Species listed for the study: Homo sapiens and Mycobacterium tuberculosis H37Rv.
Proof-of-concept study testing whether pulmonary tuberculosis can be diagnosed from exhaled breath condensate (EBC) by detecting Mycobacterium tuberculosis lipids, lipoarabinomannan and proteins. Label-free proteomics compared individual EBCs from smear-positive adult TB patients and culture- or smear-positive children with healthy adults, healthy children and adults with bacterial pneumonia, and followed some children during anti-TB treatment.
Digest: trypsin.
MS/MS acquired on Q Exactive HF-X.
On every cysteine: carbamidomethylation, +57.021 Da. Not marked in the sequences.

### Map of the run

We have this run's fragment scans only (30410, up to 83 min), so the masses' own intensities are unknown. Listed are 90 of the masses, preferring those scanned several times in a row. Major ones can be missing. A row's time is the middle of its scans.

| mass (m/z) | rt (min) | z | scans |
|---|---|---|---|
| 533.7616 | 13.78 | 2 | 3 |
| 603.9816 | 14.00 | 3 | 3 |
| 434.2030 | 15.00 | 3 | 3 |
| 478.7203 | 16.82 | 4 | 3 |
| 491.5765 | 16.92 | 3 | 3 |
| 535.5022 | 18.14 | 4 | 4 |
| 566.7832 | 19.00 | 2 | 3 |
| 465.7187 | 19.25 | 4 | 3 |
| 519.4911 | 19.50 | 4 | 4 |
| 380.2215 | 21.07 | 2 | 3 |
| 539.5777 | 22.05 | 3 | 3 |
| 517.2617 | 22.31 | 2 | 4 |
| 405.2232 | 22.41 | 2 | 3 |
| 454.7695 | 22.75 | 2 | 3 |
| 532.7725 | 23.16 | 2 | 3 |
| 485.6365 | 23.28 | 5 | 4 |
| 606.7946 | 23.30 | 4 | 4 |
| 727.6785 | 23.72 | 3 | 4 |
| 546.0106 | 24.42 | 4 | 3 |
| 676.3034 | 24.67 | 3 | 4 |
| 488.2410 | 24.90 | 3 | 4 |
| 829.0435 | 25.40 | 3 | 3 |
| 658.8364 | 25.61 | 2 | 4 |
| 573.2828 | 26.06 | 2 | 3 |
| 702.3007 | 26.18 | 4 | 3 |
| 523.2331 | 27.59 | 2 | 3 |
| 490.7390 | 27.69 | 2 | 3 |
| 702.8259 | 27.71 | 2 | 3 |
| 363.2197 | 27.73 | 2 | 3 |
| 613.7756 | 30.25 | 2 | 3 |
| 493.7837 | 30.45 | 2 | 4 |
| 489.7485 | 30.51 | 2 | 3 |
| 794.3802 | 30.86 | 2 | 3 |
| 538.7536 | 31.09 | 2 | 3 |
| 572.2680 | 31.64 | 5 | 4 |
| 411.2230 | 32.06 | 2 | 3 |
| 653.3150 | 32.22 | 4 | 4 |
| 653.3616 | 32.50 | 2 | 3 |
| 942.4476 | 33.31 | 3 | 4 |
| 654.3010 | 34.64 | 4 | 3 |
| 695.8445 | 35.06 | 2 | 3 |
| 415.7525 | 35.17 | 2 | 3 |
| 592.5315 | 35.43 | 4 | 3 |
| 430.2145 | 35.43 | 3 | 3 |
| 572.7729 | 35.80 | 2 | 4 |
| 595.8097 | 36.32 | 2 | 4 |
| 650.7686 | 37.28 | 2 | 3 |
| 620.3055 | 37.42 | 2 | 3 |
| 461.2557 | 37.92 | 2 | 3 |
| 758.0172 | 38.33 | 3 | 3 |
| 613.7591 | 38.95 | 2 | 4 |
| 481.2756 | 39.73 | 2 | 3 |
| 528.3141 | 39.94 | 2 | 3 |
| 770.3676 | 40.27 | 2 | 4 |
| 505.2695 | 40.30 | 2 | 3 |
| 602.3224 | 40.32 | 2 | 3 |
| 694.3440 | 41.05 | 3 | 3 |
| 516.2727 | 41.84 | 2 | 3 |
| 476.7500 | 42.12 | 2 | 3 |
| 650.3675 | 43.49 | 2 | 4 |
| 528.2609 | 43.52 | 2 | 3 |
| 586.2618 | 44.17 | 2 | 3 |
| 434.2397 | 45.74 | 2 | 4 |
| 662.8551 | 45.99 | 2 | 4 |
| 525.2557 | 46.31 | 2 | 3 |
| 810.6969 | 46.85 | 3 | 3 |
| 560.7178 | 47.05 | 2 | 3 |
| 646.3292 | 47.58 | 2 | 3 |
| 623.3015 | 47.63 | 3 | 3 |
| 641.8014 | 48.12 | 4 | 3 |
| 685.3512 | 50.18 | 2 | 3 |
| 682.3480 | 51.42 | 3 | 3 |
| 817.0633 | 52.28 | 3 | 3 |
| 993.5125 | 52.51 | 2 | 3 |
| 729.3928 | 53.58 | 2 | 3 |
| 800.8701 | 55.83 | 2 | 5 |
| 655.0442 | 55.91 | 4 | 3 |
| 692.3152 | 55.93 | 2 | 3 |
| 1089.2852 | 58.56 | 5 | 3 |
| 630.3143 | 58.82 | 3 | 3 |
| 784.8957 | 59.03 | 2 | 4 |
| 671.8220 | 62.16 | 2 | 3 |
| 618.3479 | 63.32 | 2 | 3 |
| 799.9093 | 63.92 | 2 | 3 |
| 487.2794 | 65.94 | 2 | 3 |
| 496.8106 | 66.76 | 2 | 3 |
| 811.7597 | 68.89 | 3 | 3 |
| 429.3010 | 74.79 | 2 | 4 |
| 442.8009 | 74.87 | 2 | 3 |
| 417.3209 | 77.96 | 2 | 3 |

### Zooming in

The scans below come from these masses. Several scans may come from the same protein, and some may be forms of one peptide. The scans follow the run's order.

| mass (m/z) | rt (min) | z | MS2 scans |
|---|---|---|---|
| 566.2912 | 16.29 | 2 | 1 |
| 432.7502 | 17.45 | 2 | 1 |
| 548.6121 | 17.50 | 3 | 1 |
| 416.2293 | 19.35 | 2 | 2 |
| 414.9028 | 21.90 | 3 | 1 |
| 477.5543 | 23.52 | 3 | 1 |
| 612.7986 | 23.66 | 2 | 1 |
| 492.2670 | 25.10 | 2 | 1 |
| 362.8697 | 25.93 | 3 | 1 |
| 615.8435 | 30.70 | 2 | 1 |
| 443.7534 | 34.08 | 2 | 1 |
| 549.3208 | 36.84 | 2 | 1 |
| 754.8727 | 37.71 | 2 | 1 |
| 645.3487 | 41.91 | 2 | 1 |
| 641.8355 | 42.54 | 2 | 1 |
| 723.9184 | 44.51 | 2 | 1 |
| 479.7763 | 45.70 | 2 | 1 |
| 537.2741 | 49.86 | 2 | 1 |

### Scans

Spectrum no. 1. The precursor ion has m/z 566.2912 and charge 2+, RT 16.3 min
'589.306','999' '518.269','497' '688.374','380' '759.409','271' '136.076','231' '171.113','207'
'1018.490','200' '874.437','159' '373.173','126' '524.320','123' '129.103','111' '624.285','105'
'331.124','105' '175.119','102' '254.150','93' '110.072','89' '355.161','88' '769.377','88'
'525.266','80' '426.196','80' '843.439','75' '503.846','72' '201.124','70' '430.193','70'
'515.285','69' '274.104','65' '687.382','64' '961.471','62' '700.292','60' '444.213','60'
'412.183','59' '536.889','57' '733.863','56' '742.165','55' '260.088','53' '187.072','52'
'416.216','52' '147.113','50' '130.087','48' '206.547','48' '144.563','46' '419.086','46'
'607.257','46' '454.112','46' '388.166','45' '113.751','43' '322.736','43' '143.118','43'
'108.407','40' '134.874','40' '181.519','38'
Suggested sequence: LGSDAVAGSAQR
P(correct): 99%
Protein: ESX-2 secretion system protein EccE2 (eccE2, P9WJE7)
Peak annotations: 143.118 -> a2, 171.113 -> b2, 175.119 -> y1, 187.072 -> DA internal, 260.088 -> GSD internal, 274.104 -> SDA internal, 331.124 -> GSDA internal, 355.161 -> b4-H2O, 373.173 -> b4, 416.216 -> a5, 426.196 -> b5-H2O, 444.213 -> b5, 518.269 -> y5, 525.266 -> b6-H2O, 589.306 -> y6, 688.374 -> y7, 759.409 -> y8, 874.437 -> y9, 961.471 -> y10, 1018.490 -> y11

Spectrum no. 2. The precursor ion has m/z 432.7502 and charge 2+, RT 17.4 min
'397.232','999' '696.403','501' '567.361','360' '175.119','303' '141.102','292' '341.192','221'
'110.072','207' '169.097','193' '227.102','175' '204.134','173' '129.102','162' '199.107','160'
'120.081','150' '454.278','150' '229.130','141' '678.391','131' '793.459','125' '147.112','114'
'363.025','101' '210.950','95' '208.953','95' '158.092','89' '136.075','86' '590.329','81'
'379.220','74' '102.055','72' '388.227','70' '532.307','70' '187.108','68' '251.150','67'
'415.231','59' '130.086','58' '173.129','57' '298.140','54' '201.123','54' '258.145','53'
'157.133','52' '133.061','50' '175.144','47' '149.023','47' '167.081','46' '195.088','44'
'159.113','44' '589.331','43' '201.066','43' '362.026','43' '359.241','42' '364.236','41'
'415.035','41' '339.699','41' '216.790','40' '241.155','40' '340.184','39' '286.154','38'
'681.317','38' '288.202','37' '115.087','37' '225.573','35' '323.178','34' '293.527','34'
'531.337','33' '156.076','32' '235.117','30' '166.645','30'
Suggested sequence: APELLHGK
P(correct): 99%
Protein: Anthranilate synthase component 2 (trpG, P9WN35)
Peak annotations: 102.055 -> immonium E, 110.072 -> immonium H, 129.102 -> y1-H2O, 130.086 -> y1-NH3, 141.102 -> a2, 147.112 -> y1, 169.097 -> b2, 187.108 -> y2-NH3, 195.088 -> HG internal, 199.107 -> PE-CO internal, 204.134 -> y2, 227.102 -> PE internal, 251.150 -> LH internal, 298.140 -> b3, 339.699 -> y6-H2O++, 340.184 -> PEL internal, 341.192 -> y3, 364.236 -> LLH internal, 388.227 -> y7-H2O++, 397.232 -> y7++, 454.278 -> y4, 567.361 -> y5, 590.329 -> PELLH internal, 678.391 -> y6-H2O, 696.403 -> y6, 793.459 -> y7

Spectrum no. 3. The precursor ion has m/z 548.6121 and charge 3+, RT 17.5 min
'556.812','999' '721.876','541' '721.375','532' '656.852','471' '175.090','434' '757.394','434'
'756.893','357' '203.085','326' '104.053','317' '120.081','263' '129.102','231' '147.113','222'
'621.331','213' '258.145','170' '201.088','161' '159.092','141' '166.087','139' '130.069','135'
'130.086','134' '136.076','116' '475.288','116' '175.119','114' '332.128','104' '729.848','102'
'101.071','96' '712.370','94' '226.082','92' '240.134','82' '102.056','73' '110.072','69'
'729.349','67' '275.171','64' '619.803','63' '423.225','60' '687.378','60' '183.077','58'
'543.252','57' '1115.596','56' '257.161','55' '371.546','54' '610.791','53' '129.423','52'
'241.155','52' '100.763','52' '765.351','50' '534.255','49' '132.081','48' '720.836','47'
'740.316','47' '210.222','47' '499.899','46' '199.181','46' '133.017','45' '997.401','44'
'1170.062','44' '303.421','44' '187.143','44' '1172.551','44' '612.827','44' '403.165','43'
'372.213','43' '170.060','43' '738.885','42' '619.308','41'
Suggested sequence: MAEAEPATRPTGASVR
P(correct): 90%
Protein: Uncharacterized protein Rv2197c (Rv2197c, P9WLI9)
Peak annotations: 102.056 -> immonium E, 104.053 -> immonium M, 175.090 -> a2, 175.119 -> y1, 183.077 -> AE-H2O internal, 201.088 -> AE internal, 203.085 -> b2, 240.134 -> ASV-H2O internal, 257.161 -> y2-NH3, 258.145 -> ASV internal, 332.128 -> b3, 403.165 -> b4, 556.812 -> y11++, 621.331 -> y12++, 656.852 -> y13++, 687.378 -> y7, 712.370 -> y14-H2O++, 721.375 -> y14++, 721.876 -> y14++ iso1, 756.893 -> y15++, 757.394 -> y15++ iso1

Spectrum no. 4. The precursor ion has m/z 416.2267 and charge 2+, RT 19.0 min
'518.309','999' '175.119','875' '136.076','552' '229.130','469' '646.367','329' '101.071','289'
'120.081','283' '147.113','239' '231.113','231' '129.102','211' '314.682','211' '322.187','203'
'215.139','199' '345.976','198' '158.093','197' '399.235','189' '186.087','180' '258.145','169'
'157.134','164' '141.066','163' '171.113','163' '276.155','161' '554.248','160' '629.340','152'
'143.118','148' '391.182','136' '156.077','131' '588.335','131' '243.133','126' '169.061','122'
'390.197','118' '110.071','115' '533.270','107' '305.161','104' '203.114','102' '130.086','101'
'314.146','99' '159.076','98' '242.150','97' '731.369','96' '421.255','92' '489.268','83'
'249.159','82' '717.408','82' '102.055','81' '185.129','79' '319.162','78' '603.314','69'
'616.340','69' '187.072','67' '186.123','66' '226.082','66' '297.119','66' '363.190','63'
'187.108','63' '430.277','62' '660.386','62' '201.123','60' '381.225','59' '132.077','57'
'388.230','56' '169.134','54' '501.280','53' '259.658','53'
Suggested sequence: ANQPVFR
P(correct): 98%
Protein: Steroid C26-monooxygenase (cyp142, P9WPL5)
Peak annotations: 101.071 -> immonium Q, 120.081 -> immonium F, 158.093 -> a2, 169.061 -> b2-NH3, 175.119 -> y1, 186.087 -> b2, 259.658 -> y4++, 297.119 -> b3-NH3, 305.161 -> y2-NH3, 314.146 -> b3, 322.187 -> y2, 421.255 -> y3, 501.280 -> y4-NH3, 518.309 -> y4, 629.340 -> y5-NH3, 646.367 -> y5

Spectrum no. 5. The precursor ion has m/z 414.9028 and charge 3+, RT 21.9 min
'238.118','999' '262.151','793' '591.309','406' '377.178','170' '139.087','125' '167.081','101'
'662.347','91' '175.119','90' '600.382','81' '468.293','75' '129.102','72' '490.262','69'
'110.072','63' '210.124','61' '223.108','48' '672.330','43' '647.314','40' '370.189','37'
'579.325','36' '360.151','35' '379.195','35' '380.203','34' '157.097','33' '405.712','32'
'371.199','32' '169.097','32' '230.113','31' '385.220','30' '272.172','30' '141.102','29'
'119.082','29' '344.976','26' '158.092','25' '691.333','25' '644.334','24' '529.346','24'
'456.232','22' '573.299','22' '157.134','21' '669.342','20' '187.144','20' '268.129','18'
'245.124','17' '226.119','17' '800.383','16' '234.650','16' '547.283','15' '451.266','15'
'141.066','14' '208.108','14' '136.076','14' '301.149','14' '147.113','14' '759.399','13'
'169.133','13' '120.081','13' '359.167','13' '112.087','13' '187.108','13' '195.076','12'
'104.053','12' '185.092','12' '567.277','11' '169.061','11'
Suggested sequence: RLDFDKPVPR
P(correct): 90%
Protein: Possible oxidoreductase (Rv3368c, O50397)
Peak annotations: 112.087 -> immonium R-NH3, 120.081 -> immonium F, 158.092 -> y1-NH3, 175.119 -> y1, 234.650 -> y4++, 272.172 -> y2, 385.220 -> b3, 451.266 -> y4-NH3, 468.293 -> y4, 647.314 -> b5

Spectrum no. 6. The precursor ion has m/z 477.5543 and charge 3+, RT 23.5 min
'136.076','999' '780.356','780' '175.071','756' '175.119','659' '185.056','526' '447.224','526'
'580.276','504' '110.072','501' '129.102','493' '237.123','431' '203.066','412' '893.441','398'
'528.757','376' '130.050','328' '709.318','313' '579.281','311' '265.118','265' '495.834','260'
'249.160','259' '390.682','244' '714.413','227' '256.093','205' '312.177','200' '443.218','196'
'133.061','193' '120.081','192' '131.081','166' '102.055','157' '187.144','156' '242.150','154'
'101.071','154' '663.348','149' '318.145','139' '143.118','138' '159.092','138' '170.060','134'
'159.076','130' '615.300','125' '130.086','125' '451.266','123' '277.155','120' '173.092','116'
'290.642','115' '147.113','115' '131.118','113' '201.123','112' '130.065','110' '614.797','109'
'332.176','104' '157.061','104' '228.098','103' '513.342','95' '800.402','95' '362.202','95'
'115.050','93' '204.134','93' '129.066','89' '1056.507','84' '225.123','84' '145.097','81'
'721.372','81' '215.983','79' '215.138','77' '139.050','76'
Suggested sequence: DSATYLAEHMHR
P(correct): 99%
Protein: Possible oxidoreductase (Rv3368c, O50397)
Peak annotations: 102.055 -> immonium E, 110.072 -> immonium H, 131.081 -> SA-CO internal, 136.076 -> immonium Y, 145.097 -> AT-CO internal, 159.076 -> SA internal, 173.092 -> AT internal, 175.071 -> a2, 175.119 -> y1, 185.056 -> b2-H2O, 203.066 -> b2, 237.123 -> TY-CO internal, 249.160 -> YL-CO internal, 256.093 -> b3-H2O, 265.118 -> TY internal, 277.155 -> YL internal, 290.642 -> y4++, 312.177 -> y2, 390.682 -> y6++, 443.218 -> y3, 447.224 -> y7++, 528.757 -> y8++, 579.281 -> y9++, 580.276 -> y4, 614.797 -> y10++, 615.300 -> y10++ iso1, 709.318 -> y5, 780.356 -> y6, 893.441 -> y7, 1056.507 -> y8

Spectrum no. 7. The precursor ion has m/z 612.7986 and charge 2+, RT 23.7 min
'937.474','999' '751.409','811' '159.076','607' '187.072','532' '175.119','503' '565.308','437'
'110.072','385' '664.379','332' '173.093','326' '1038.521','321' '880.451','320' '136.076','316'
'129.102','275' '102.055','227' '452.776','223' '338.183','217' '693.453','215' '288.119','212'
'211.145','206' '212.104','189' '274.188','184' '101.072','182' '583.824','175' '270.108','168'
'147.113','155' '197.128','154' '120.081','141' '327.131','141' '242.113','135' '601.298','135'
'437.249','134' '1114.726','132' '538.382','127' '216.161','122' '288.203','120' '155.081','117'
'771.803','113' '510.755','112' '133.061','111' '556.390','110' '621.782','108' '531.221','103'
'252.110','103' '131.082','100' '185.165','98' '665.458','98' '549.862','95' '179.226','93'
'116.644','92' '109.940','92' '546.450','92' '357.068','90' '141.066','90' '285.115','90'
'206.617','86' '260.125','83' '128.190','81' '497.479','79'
Suggested sequence: DATGESVQVYR
P(correct): 99%
Protein: Probable transcriptional regulatory protein (Rv2989, O53238)
Peak annotations: 101.072 -> immonium Q, 102.055 -> immonium E, 136.076 -> immonium Y, 155.081 -> AT-H2O internal, 159.076 -> a2, 173.093 -> AT internal, 175.119 -> y1, 187.072 -> b2, 260.125 -> a3, 270.108 -> b3-H2O, 288.119 -> b3, 327.131 -> b4-H2O, 338.183 -> y2, 437.249 -> y3, 510.755 -> y9-H2O++, 565.308 -> y4, 664.379 -> y5, 751.409 -> y6, 880.451 -> y7, 937.474 -> y8, 1038.521 -> y9

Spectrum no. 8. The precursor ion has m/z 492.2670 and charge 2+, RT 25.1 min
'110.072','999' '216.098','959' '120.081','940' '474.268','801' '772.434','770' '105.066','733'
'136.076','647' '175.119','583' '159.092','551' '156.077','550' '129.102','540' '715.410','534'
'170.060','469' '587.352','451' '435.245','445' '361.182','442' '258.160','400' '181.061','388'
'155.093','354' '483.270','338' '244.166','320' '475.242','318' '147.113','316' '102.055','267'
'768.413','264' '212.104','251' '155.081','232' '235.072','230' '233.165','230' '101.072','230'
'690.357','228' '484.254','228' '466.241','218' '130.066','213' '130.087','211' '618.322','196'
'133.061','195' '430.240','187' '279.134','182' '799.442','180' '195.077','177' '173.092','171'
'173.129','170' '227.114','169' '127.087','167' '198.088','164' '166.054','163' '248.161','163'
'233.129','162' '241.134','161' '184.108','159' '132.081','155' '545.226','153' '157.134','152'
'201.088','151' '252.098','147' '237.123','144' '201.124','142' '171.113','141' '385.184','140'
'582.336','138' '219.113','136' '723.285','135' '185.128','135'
Suggested sequence: NPGQLLGER
P(correct): 99%
Protein: Conserved protein (Rv1867, P95148)
Peak annotations: 101.072 -> immonium Q, 102.055 -> immonium E, 175.119 -> y1, 184.108 -> a2, 195.077 -> b2-NH3, 212.104 -> b2, 252.098 -> b3-NH3, 361.182 -> y3, 435.245 -> y8++, 474.268 -> y4, 587.352 -> y5, 715.410 -> y6, 772.434 -> y7

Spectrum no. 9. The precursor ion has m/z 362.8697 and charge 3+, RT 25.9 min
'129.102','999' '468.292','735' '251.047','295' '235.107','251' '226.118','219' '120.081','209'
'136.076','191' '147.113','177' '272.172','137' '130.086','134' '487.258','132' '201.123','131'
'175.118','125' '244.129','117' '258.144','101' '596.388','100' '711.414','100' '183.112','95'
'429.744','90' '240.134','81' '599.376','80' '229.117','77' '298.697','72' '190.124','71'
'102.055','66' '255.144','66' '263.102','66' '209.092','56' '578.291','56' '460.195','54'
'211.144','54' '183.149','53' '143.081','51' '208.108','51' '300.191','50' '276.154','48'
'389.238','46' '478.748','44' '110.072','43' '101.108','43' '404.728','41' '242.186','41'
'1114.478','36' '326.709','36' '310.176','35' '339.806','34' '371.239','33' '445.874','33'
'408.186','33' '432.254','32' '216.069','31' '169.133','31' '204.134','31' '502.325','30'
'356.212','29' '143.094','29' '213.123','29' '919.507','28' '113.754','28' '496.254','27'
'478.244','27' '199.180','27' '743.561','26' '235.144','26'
Compared with scan 5, the neutral mass is about 156.10 Da lighter. Shared peaks include that scan's y1, y2 and y4. Moved by the same mass: scan 5's b3 to 229.117 (b2 here).
Suggested sequence: LDFDKPVPR
P(correct): 99%
Protein: Possible oxidoreductase (Rv3368c, O50397)
Peak annotations: 101.108 -> immonium K, 120.081 -> immonium F, 175.118 -> y1, 201.123 -> a2, 229.117 -> b2, 255.144 -> y2-NH3, 272.172 -> y2, 298.697 -> y5++, 356.212 -> y6++, 371.239 -> y3, 429.744 -> y7++, 468.292 -> y4, 478.748 -> y8-NH3++, 487.258 -> y8++, 596.388 -> y5, 711.414 -> y6

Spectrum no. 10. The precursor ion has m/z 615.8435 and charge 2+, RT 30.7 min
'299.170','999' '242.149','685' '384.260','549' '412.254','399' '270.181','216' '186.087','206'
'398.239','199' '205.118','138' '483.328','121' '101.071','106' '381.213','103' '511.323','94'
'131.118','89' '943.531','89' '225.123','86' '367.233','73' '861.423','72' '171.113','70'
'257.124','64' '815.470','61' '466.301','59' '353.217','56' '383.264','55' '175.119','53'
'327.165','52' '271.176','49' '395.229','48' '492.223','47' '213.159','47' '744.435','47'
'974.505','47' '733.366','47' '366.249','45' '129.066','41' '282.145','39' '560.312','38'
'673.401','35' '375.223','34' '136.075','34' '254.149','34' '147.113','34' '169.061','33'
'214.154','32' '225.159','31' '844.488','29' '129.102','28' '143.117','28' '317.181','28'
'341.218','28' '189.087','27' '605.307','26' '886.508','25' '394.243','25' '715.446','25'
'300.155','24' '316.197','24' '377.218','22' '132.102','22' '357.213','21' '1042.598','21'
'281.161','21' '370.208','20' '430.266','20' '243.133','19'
Suggested sequence: TSVGAAAISVAQR
P(correct): 90%
Protein: ESX-2 secretion system protein EccE2 (eccE2, P9WJE7)
Peak annotations: 101.071 -> immonium Q, 175.119 -> y1, 189.087 -> b2, 327.165 -> b4-H2O, 560.312 -> y5, 673.401 -> y6, 744.435 -> y7, 815.470 -> y8, 886.508 -> y9, 943.531 -> y10, 1042.598 -> y11

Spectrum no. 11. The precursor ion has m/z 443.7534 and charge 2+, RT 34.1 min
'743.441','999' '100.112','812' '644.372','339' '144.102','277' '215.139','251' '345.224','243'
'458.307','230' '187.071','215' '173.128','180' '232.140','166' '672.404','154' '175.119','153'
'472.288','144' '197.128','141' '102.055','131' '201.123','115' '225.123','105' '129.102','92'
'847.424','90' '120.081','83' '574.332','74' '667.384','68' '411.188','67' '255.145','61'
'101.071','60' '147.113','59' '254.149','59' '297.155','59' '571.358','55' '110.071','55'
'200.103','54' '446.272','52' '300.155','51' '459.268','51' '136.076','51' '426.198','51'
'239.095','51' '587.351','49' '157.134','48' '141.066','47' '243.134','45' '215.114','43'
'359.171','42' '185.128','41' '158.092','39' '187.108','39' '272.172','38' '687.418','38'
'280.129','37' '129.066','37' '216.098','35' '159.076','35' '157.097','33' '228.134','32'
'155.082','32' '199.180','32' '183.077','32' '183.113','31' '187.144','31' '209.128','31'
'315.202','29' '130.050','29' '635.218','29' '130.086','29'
Suggested sequence: ELGEIIGR
P(correct): 99%
Protein: Uncharacterized methyltransferase Rv3342 (Rv3342, P9WK01)
Peak annotations: 102.055 -> a1, 158.092 -> y1-NH3, 175.119 -> y1, 215.114 -> y2-NH3, 215.139 -> a2, 225.123 -> b2-H2O, 232.140 -> y2, 243.134 -> b2, 300.155 -> b3, 345.224 -> y3, 411.188 -> b4-H2O, 458.307 -> y4, 587.351 -> y5, 644.372 -> y6

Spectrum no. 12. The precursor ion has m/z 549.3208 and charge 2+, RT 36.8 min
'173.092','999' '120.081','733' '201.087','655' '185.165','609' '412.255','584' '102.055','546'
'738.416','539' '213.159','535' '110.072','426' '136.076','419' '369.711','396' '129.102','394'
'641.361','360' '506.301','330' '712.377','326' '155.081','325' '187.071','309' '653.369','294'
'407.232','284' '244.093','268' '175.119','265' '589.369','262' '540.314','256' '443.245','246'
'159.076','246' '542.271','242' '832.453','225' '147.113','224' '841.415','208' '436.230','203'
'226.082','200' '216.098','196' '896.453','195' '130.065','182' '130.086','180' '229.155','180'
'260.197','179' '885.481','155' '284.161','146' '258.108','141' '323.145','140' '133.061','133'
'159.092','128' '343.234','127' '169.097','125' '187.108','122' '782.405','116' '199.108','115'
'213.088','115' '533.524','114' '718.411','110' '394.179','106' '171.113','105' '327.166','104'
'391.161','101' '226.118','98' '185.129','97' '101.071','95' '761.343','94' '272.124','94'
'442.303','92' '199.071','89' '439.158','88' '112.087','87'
Suggested sequence: IVFPTGAPPAK
P(correct): 95%
Protein: Putative lipoprotein LpqT (lpqT, P9WK59)
Peak annotations: 120.081 -> immonium F, 129.102 -> y1-H2O, 130.086 -> y1-NH3, 147.113 -> y1, 185.165 -> a2, 213.159 -> b2, 226.118 -> GAP internal, 327.166 -> PTGA internal, 369.711 -> y8++, 412.255 -> y4, 443.245 -> y9++, 540.314 -> y6, 641.361 -> y7, 738.416 -> y8, 885.481 -> y9

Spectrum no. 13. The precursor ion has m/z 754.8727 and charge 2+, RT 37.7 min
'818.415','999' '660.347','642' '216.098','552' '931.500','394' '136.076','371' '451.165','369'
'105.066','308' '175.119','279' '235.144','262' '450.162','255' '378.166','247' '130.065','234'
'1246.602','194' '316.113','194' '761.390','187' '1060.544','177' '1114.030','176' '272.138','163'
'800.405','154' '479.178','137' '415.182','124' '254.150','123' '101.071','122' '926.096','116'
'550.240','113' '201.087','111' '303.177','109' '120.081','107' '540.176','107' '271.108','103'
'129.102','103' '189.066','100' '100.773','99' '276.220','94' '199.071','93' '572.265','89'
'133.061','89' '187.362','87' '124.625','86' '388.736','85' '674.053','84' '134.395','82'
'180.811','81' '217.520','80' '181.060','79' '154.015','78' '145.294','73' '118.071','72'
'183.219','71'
Suggested sequence: VYDAEIGTPPYAGR
P(correct): 99%
Protein: ESX-2 secretion system protein EccE2 (eccE2, P9WJE7)
Peak annotations: 136.076 -> immonium Y, 175.119 -> y1, 201.087 -> AE internal, 235.144 -> a2, 303.177 -> y3, 316.113 -> DAE internal, 378.166 -> b3, 479.178 -> YDAE internal, 660.347 -> y6, 761.390 -> y7, 800.405 -> y8-H2O, 818.415 -> y8, 931.500 -> y9, 1060.544 -> y10, 1246.602 -> y12

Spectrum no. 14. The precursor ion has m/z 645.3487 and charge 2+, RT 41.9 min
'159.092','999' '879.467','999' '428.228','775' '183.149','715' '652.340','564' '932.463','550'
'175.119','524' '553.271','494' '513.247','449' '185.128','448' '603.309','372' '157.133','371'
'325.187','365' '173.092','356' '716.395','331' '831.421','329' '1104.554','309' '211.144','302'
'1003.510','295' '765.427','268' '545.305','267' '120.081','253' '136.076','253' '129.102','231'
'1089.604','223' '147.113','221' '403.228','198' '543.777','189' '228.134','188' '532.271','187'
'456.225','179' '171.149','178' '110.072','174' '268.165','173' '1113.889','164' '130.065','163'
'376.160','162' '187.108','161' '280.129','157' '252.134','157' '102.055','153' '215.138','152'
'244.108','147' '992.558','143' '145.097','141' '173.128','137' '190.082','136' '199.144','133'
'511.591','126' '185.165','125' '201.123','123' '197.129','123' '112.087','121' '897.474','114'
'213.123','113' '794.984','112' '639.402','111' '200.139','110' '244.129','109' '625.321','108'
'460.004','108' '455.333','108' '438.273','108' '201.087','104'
Suggested sequence: LATATDLAELDR as its M+1 isotope
P(correct): 90%
Protein: ESX-2 secretion system protein EccE2 (eccE2, P9WJE7)
Peak annotations: 102.055 -> immonium E, 112.087 -> immonium R-NH3, 157.133 -> a2, 175.119 -> y1, 185.128 -> b2, 244.129 -> ATA internal, 268.165 -> b3-H2O, 403.228 -> y3, 532.271 -> y4, 543.777 -> y10-H2O++, 603.309 -> y5, 716.395 -> y6, 831.421 -> y7, 932.463 -> y8, 1003.510 -> y9, 1104.554 -> y10

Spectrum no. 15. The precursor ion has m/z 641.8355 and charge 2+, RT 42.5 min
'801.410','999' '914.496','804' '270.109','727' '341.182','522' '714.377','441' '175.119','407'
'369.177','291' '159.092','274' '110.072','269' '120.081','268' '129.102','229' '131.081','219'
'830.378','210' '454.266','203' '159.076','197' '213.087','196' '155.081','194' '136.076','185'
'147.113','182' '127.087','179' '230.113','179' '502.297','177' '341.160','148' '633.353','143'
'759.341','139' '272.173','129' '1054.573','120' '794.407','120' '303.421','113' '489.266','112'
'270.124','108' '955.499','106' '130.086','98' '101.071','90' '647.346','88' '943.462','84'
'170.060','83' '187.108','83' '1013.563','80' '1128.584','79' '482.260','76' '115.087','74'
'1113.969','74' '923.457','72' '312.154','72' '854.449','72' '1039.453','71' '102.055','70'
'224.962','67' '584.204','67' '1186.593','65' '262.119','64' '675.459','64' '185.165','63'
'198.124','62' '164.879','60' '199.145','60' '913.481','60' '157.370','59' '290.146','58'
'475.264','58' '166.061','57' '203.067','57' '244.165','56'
Suggested sequence: GPDVISPDVIDR
P(correct): 99%
Protein: Uncharacterized protein Rv2197c (Rv2197c, P9WLI9)
Peak annotations: 127.087 -> a2, 155.081 -> b2, 175.119 -> y1, 213.087 -> PD internal, 270.109 -> b3, 290.146 -> y2, 312.154 -> PDV internal, 341.182 -> a4, 369.177 -> b4, 454.266 -> a5, 482.260 -> b5, 502.297 -> y4, 714.377 -> y6, 801.410 -> y7, 914.496 -> y8, 1013.563 -> y9, 1128.584 -> y10

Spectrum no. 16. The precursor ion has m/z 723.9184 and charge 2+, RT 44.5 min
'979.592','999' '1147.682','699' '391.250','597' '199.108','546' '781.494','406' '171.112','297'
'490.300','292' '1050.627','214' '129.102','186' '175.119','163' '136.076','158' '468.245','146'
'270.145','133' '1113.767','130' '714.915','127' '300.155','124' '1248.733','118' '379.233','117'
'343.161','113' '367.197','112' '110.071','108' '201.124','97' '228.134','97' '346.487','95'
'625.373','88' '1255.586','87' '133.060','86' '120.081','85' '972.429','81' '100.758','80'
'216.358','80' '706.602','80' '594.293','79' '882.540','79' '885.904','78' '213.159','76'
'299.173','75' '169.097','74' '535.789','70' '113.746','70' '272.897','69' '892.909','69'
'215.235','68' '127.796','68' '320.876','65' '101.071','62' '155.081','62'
Suggested sequence: TPTPAPTPPSVILR
P(correct): 99%
Protein: ESX-2 secretion system protein EccE2 (eccE2, P9WJE7)
Peak annotations: 169.097 -> PA internal, 171.112 -> a2, 175.119 -> y1, 199.108 -> b2, 213.159 -> VI internal, 270.145 -> TPA internal, 300.155 -> b3, 367.197 -> PTPA internal, 391.250 -> y7++, 468.245 -> b5, 490.300 -> y9++, 714.915 -> prec-H2O++, 781.494 -> y7, 882.540 -> y8, 979.592 -> y9, 1050.627 -> y10, 1147.682 -> y11, 1248.733 -> y12

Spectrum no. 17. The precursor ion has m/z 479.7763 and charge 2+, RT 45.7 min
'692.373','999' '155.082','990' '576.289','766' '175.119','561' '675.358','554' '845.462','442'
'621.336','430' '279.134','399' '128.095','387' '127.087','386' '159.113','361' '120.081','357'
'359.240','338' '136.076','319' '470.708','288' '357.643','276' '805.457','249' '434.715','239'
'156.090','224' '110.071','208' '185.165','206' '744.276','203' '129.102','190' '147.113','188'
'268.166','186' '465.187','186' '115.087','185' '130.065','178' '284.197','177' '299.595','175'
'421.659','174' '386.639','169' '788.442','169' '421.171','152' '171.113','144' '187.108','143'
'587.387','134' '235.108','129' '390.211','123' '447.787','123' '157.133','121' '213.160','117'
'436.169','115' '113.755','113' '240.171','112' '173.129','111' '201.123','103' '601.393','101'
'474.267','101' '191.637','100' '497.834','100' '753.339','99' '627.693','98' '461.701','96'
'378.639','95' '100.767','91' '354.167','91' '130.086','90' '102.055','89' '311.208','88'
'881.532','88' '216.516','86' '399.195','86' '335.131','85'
Suggested sequence: LGLVWNTR
P(correct): 99%
Protein: Uncharacterized methyltransferase Rv3342 (Rv3342, P9WK01)
Peak annotations: 171.113 -> b2, 175.119 -> y1, 284.197 -> b3, 390.211 -> y3, 576.289 -> y4, 675.358 -> y5, 788.442 -> y6, 845.462 -> y7
Likely interfering peptide: GPIAFDALR/2 at m/z 480.27, with 155.082 -> b2, 268.166 -> b3, 359.240 -> y3, 474.267 -> y4, 621.336 -> y5, 692.373 -> y6, 805.457 -> y7

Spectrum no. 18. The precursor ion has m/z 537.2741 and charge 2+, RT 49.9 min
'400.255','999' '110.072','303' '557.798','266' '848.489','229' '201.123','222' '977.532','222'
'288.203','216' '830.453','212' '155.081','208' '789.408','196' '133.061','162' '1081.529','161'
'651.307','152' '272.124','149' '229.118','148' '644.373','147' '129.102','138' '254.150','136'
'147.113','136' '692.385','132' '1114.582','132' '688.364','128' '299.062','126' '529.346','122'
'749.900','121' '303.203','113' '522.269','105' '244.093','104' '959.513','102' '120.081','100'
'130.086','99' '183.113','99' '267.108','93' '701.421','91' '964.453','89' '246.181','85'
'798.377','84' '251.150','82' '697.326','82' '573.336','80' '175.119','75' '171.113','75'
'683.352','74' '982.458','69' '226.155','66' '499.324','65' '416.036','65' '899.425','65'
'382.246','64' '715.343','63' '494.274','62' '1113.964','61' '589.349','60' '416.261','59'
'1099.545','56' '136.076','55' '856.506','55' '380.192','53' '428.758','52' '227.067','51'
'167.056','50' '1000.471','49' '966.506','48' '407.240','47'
Suggested sequence: DQWDLLQR
P(correct): 90%
Protein: Steroid C26-monooxygenase (cyp142, P9WPL5)
Peak annotations: 175.119 -> y1, 227.067 -> b2-NH3, 244.093 -> b2, 416.261 -> y3, 529.346 -> y4, 644.373 -> y5, 830.453 -> y6, 899.425 -> b7
Likely interfering peptide: IDGVLHEFTTVPGVK/3 at m/z 537.96, with 147.113 -> y1, 229.118 -> b2, 246.181 -> y2, 303.203 -> y3, 400.255 -> y4, 499.324 -> y5, 701.421 -> y7, 848.489 -> y8, 977.532 -> y9

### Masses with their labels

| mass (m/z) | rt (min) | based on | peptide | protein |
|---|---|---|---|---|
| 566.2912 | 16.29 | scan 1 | LGSDAVAGSAQR | eccE2 |
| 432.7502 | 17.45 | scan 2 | APELLHGK | trpG |
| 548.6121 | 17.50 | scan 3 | MAEAEPATRPTGASVR | Rv2197c |
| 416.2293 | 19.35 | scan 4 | ANQPVFR | cyp142 |
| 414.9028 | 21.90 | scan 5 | RLDFDKPVPR | Possible oxidoreductase (O50397) |
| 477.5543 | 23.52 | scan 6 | DSATYLAEHMHR | Possible oxidoreductase (O50397) |
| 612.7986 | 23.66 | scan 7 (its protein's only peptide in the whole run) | DATGESVQVYR | Probable transcriptional regulatory protein (O53238) (rests on one peptide) |
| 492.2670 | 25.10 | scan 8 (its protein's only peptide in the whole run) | NPGQLLGER | Conserved protein (P95148) (rests on one peptide) |
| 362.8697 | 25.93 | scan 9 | LDFDKPVPR | Possible oxidoreductase (O50397) |
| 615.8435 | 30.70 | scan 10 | TSVGAAAISVAQR | eccE2 |
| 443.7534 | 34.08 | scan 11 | ELGEIIGR | Rv3342 |
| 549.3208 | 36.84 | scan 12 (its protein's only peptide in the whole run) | IVFPTGAPPAK | lpqT (rests on one peptide) |
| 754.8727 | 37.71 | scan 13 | VYDAEIGTPPYAGR | eccE2 |
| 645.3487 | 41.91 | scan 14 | LATATDLAELDR as its M+1 isotope | eccE2 |
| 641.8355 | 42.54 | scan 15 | GPDVISPDVIDR | Rv2197c |
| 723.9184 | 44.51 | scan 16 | TPTPAPTPPSVILR | eccE2 |
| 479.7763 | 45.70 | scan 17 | LGLVWNTR | Rv3342 |
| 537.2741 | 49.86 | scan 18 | DQWDLLQR | cyp142 |

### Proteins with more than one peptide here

- Scans 1, 10, 13, 14 and 16: 5 peptides of ESX-2 secretion system protein EccE2 (eccE2, P9WJE7). These scans cover residues 162-175, 197-209, 223-234, 236-247 and 304-317 of its 537 residues.
- Scans 3 and 15: 2 peptides of Uncharacterized protein Rv2197c (Rv2197c, P9WLI9). These scans cover residues 11-22 and 90-105 of its 214 residues.
- Scans 4 and 18: 2 peptides of Steroid C26-monooxygenase (cyp142, P9WPL5). These scans cover residues 29-35 and 251-258 of its 398 residues.
- Scans 5, 6 and 9: 3 peptides of Possible oxidoreductase (Rv3368c, O50397). These scans cover residues 20-29 and 99-110 of its 214 residues.
- Scans 11 and 17: 2 peptides of Uncharacterized methyltransferase Rv3342 (Rv3342, P9WK01). These scans cover residues 131-138 and 147-154 of its 243 residues.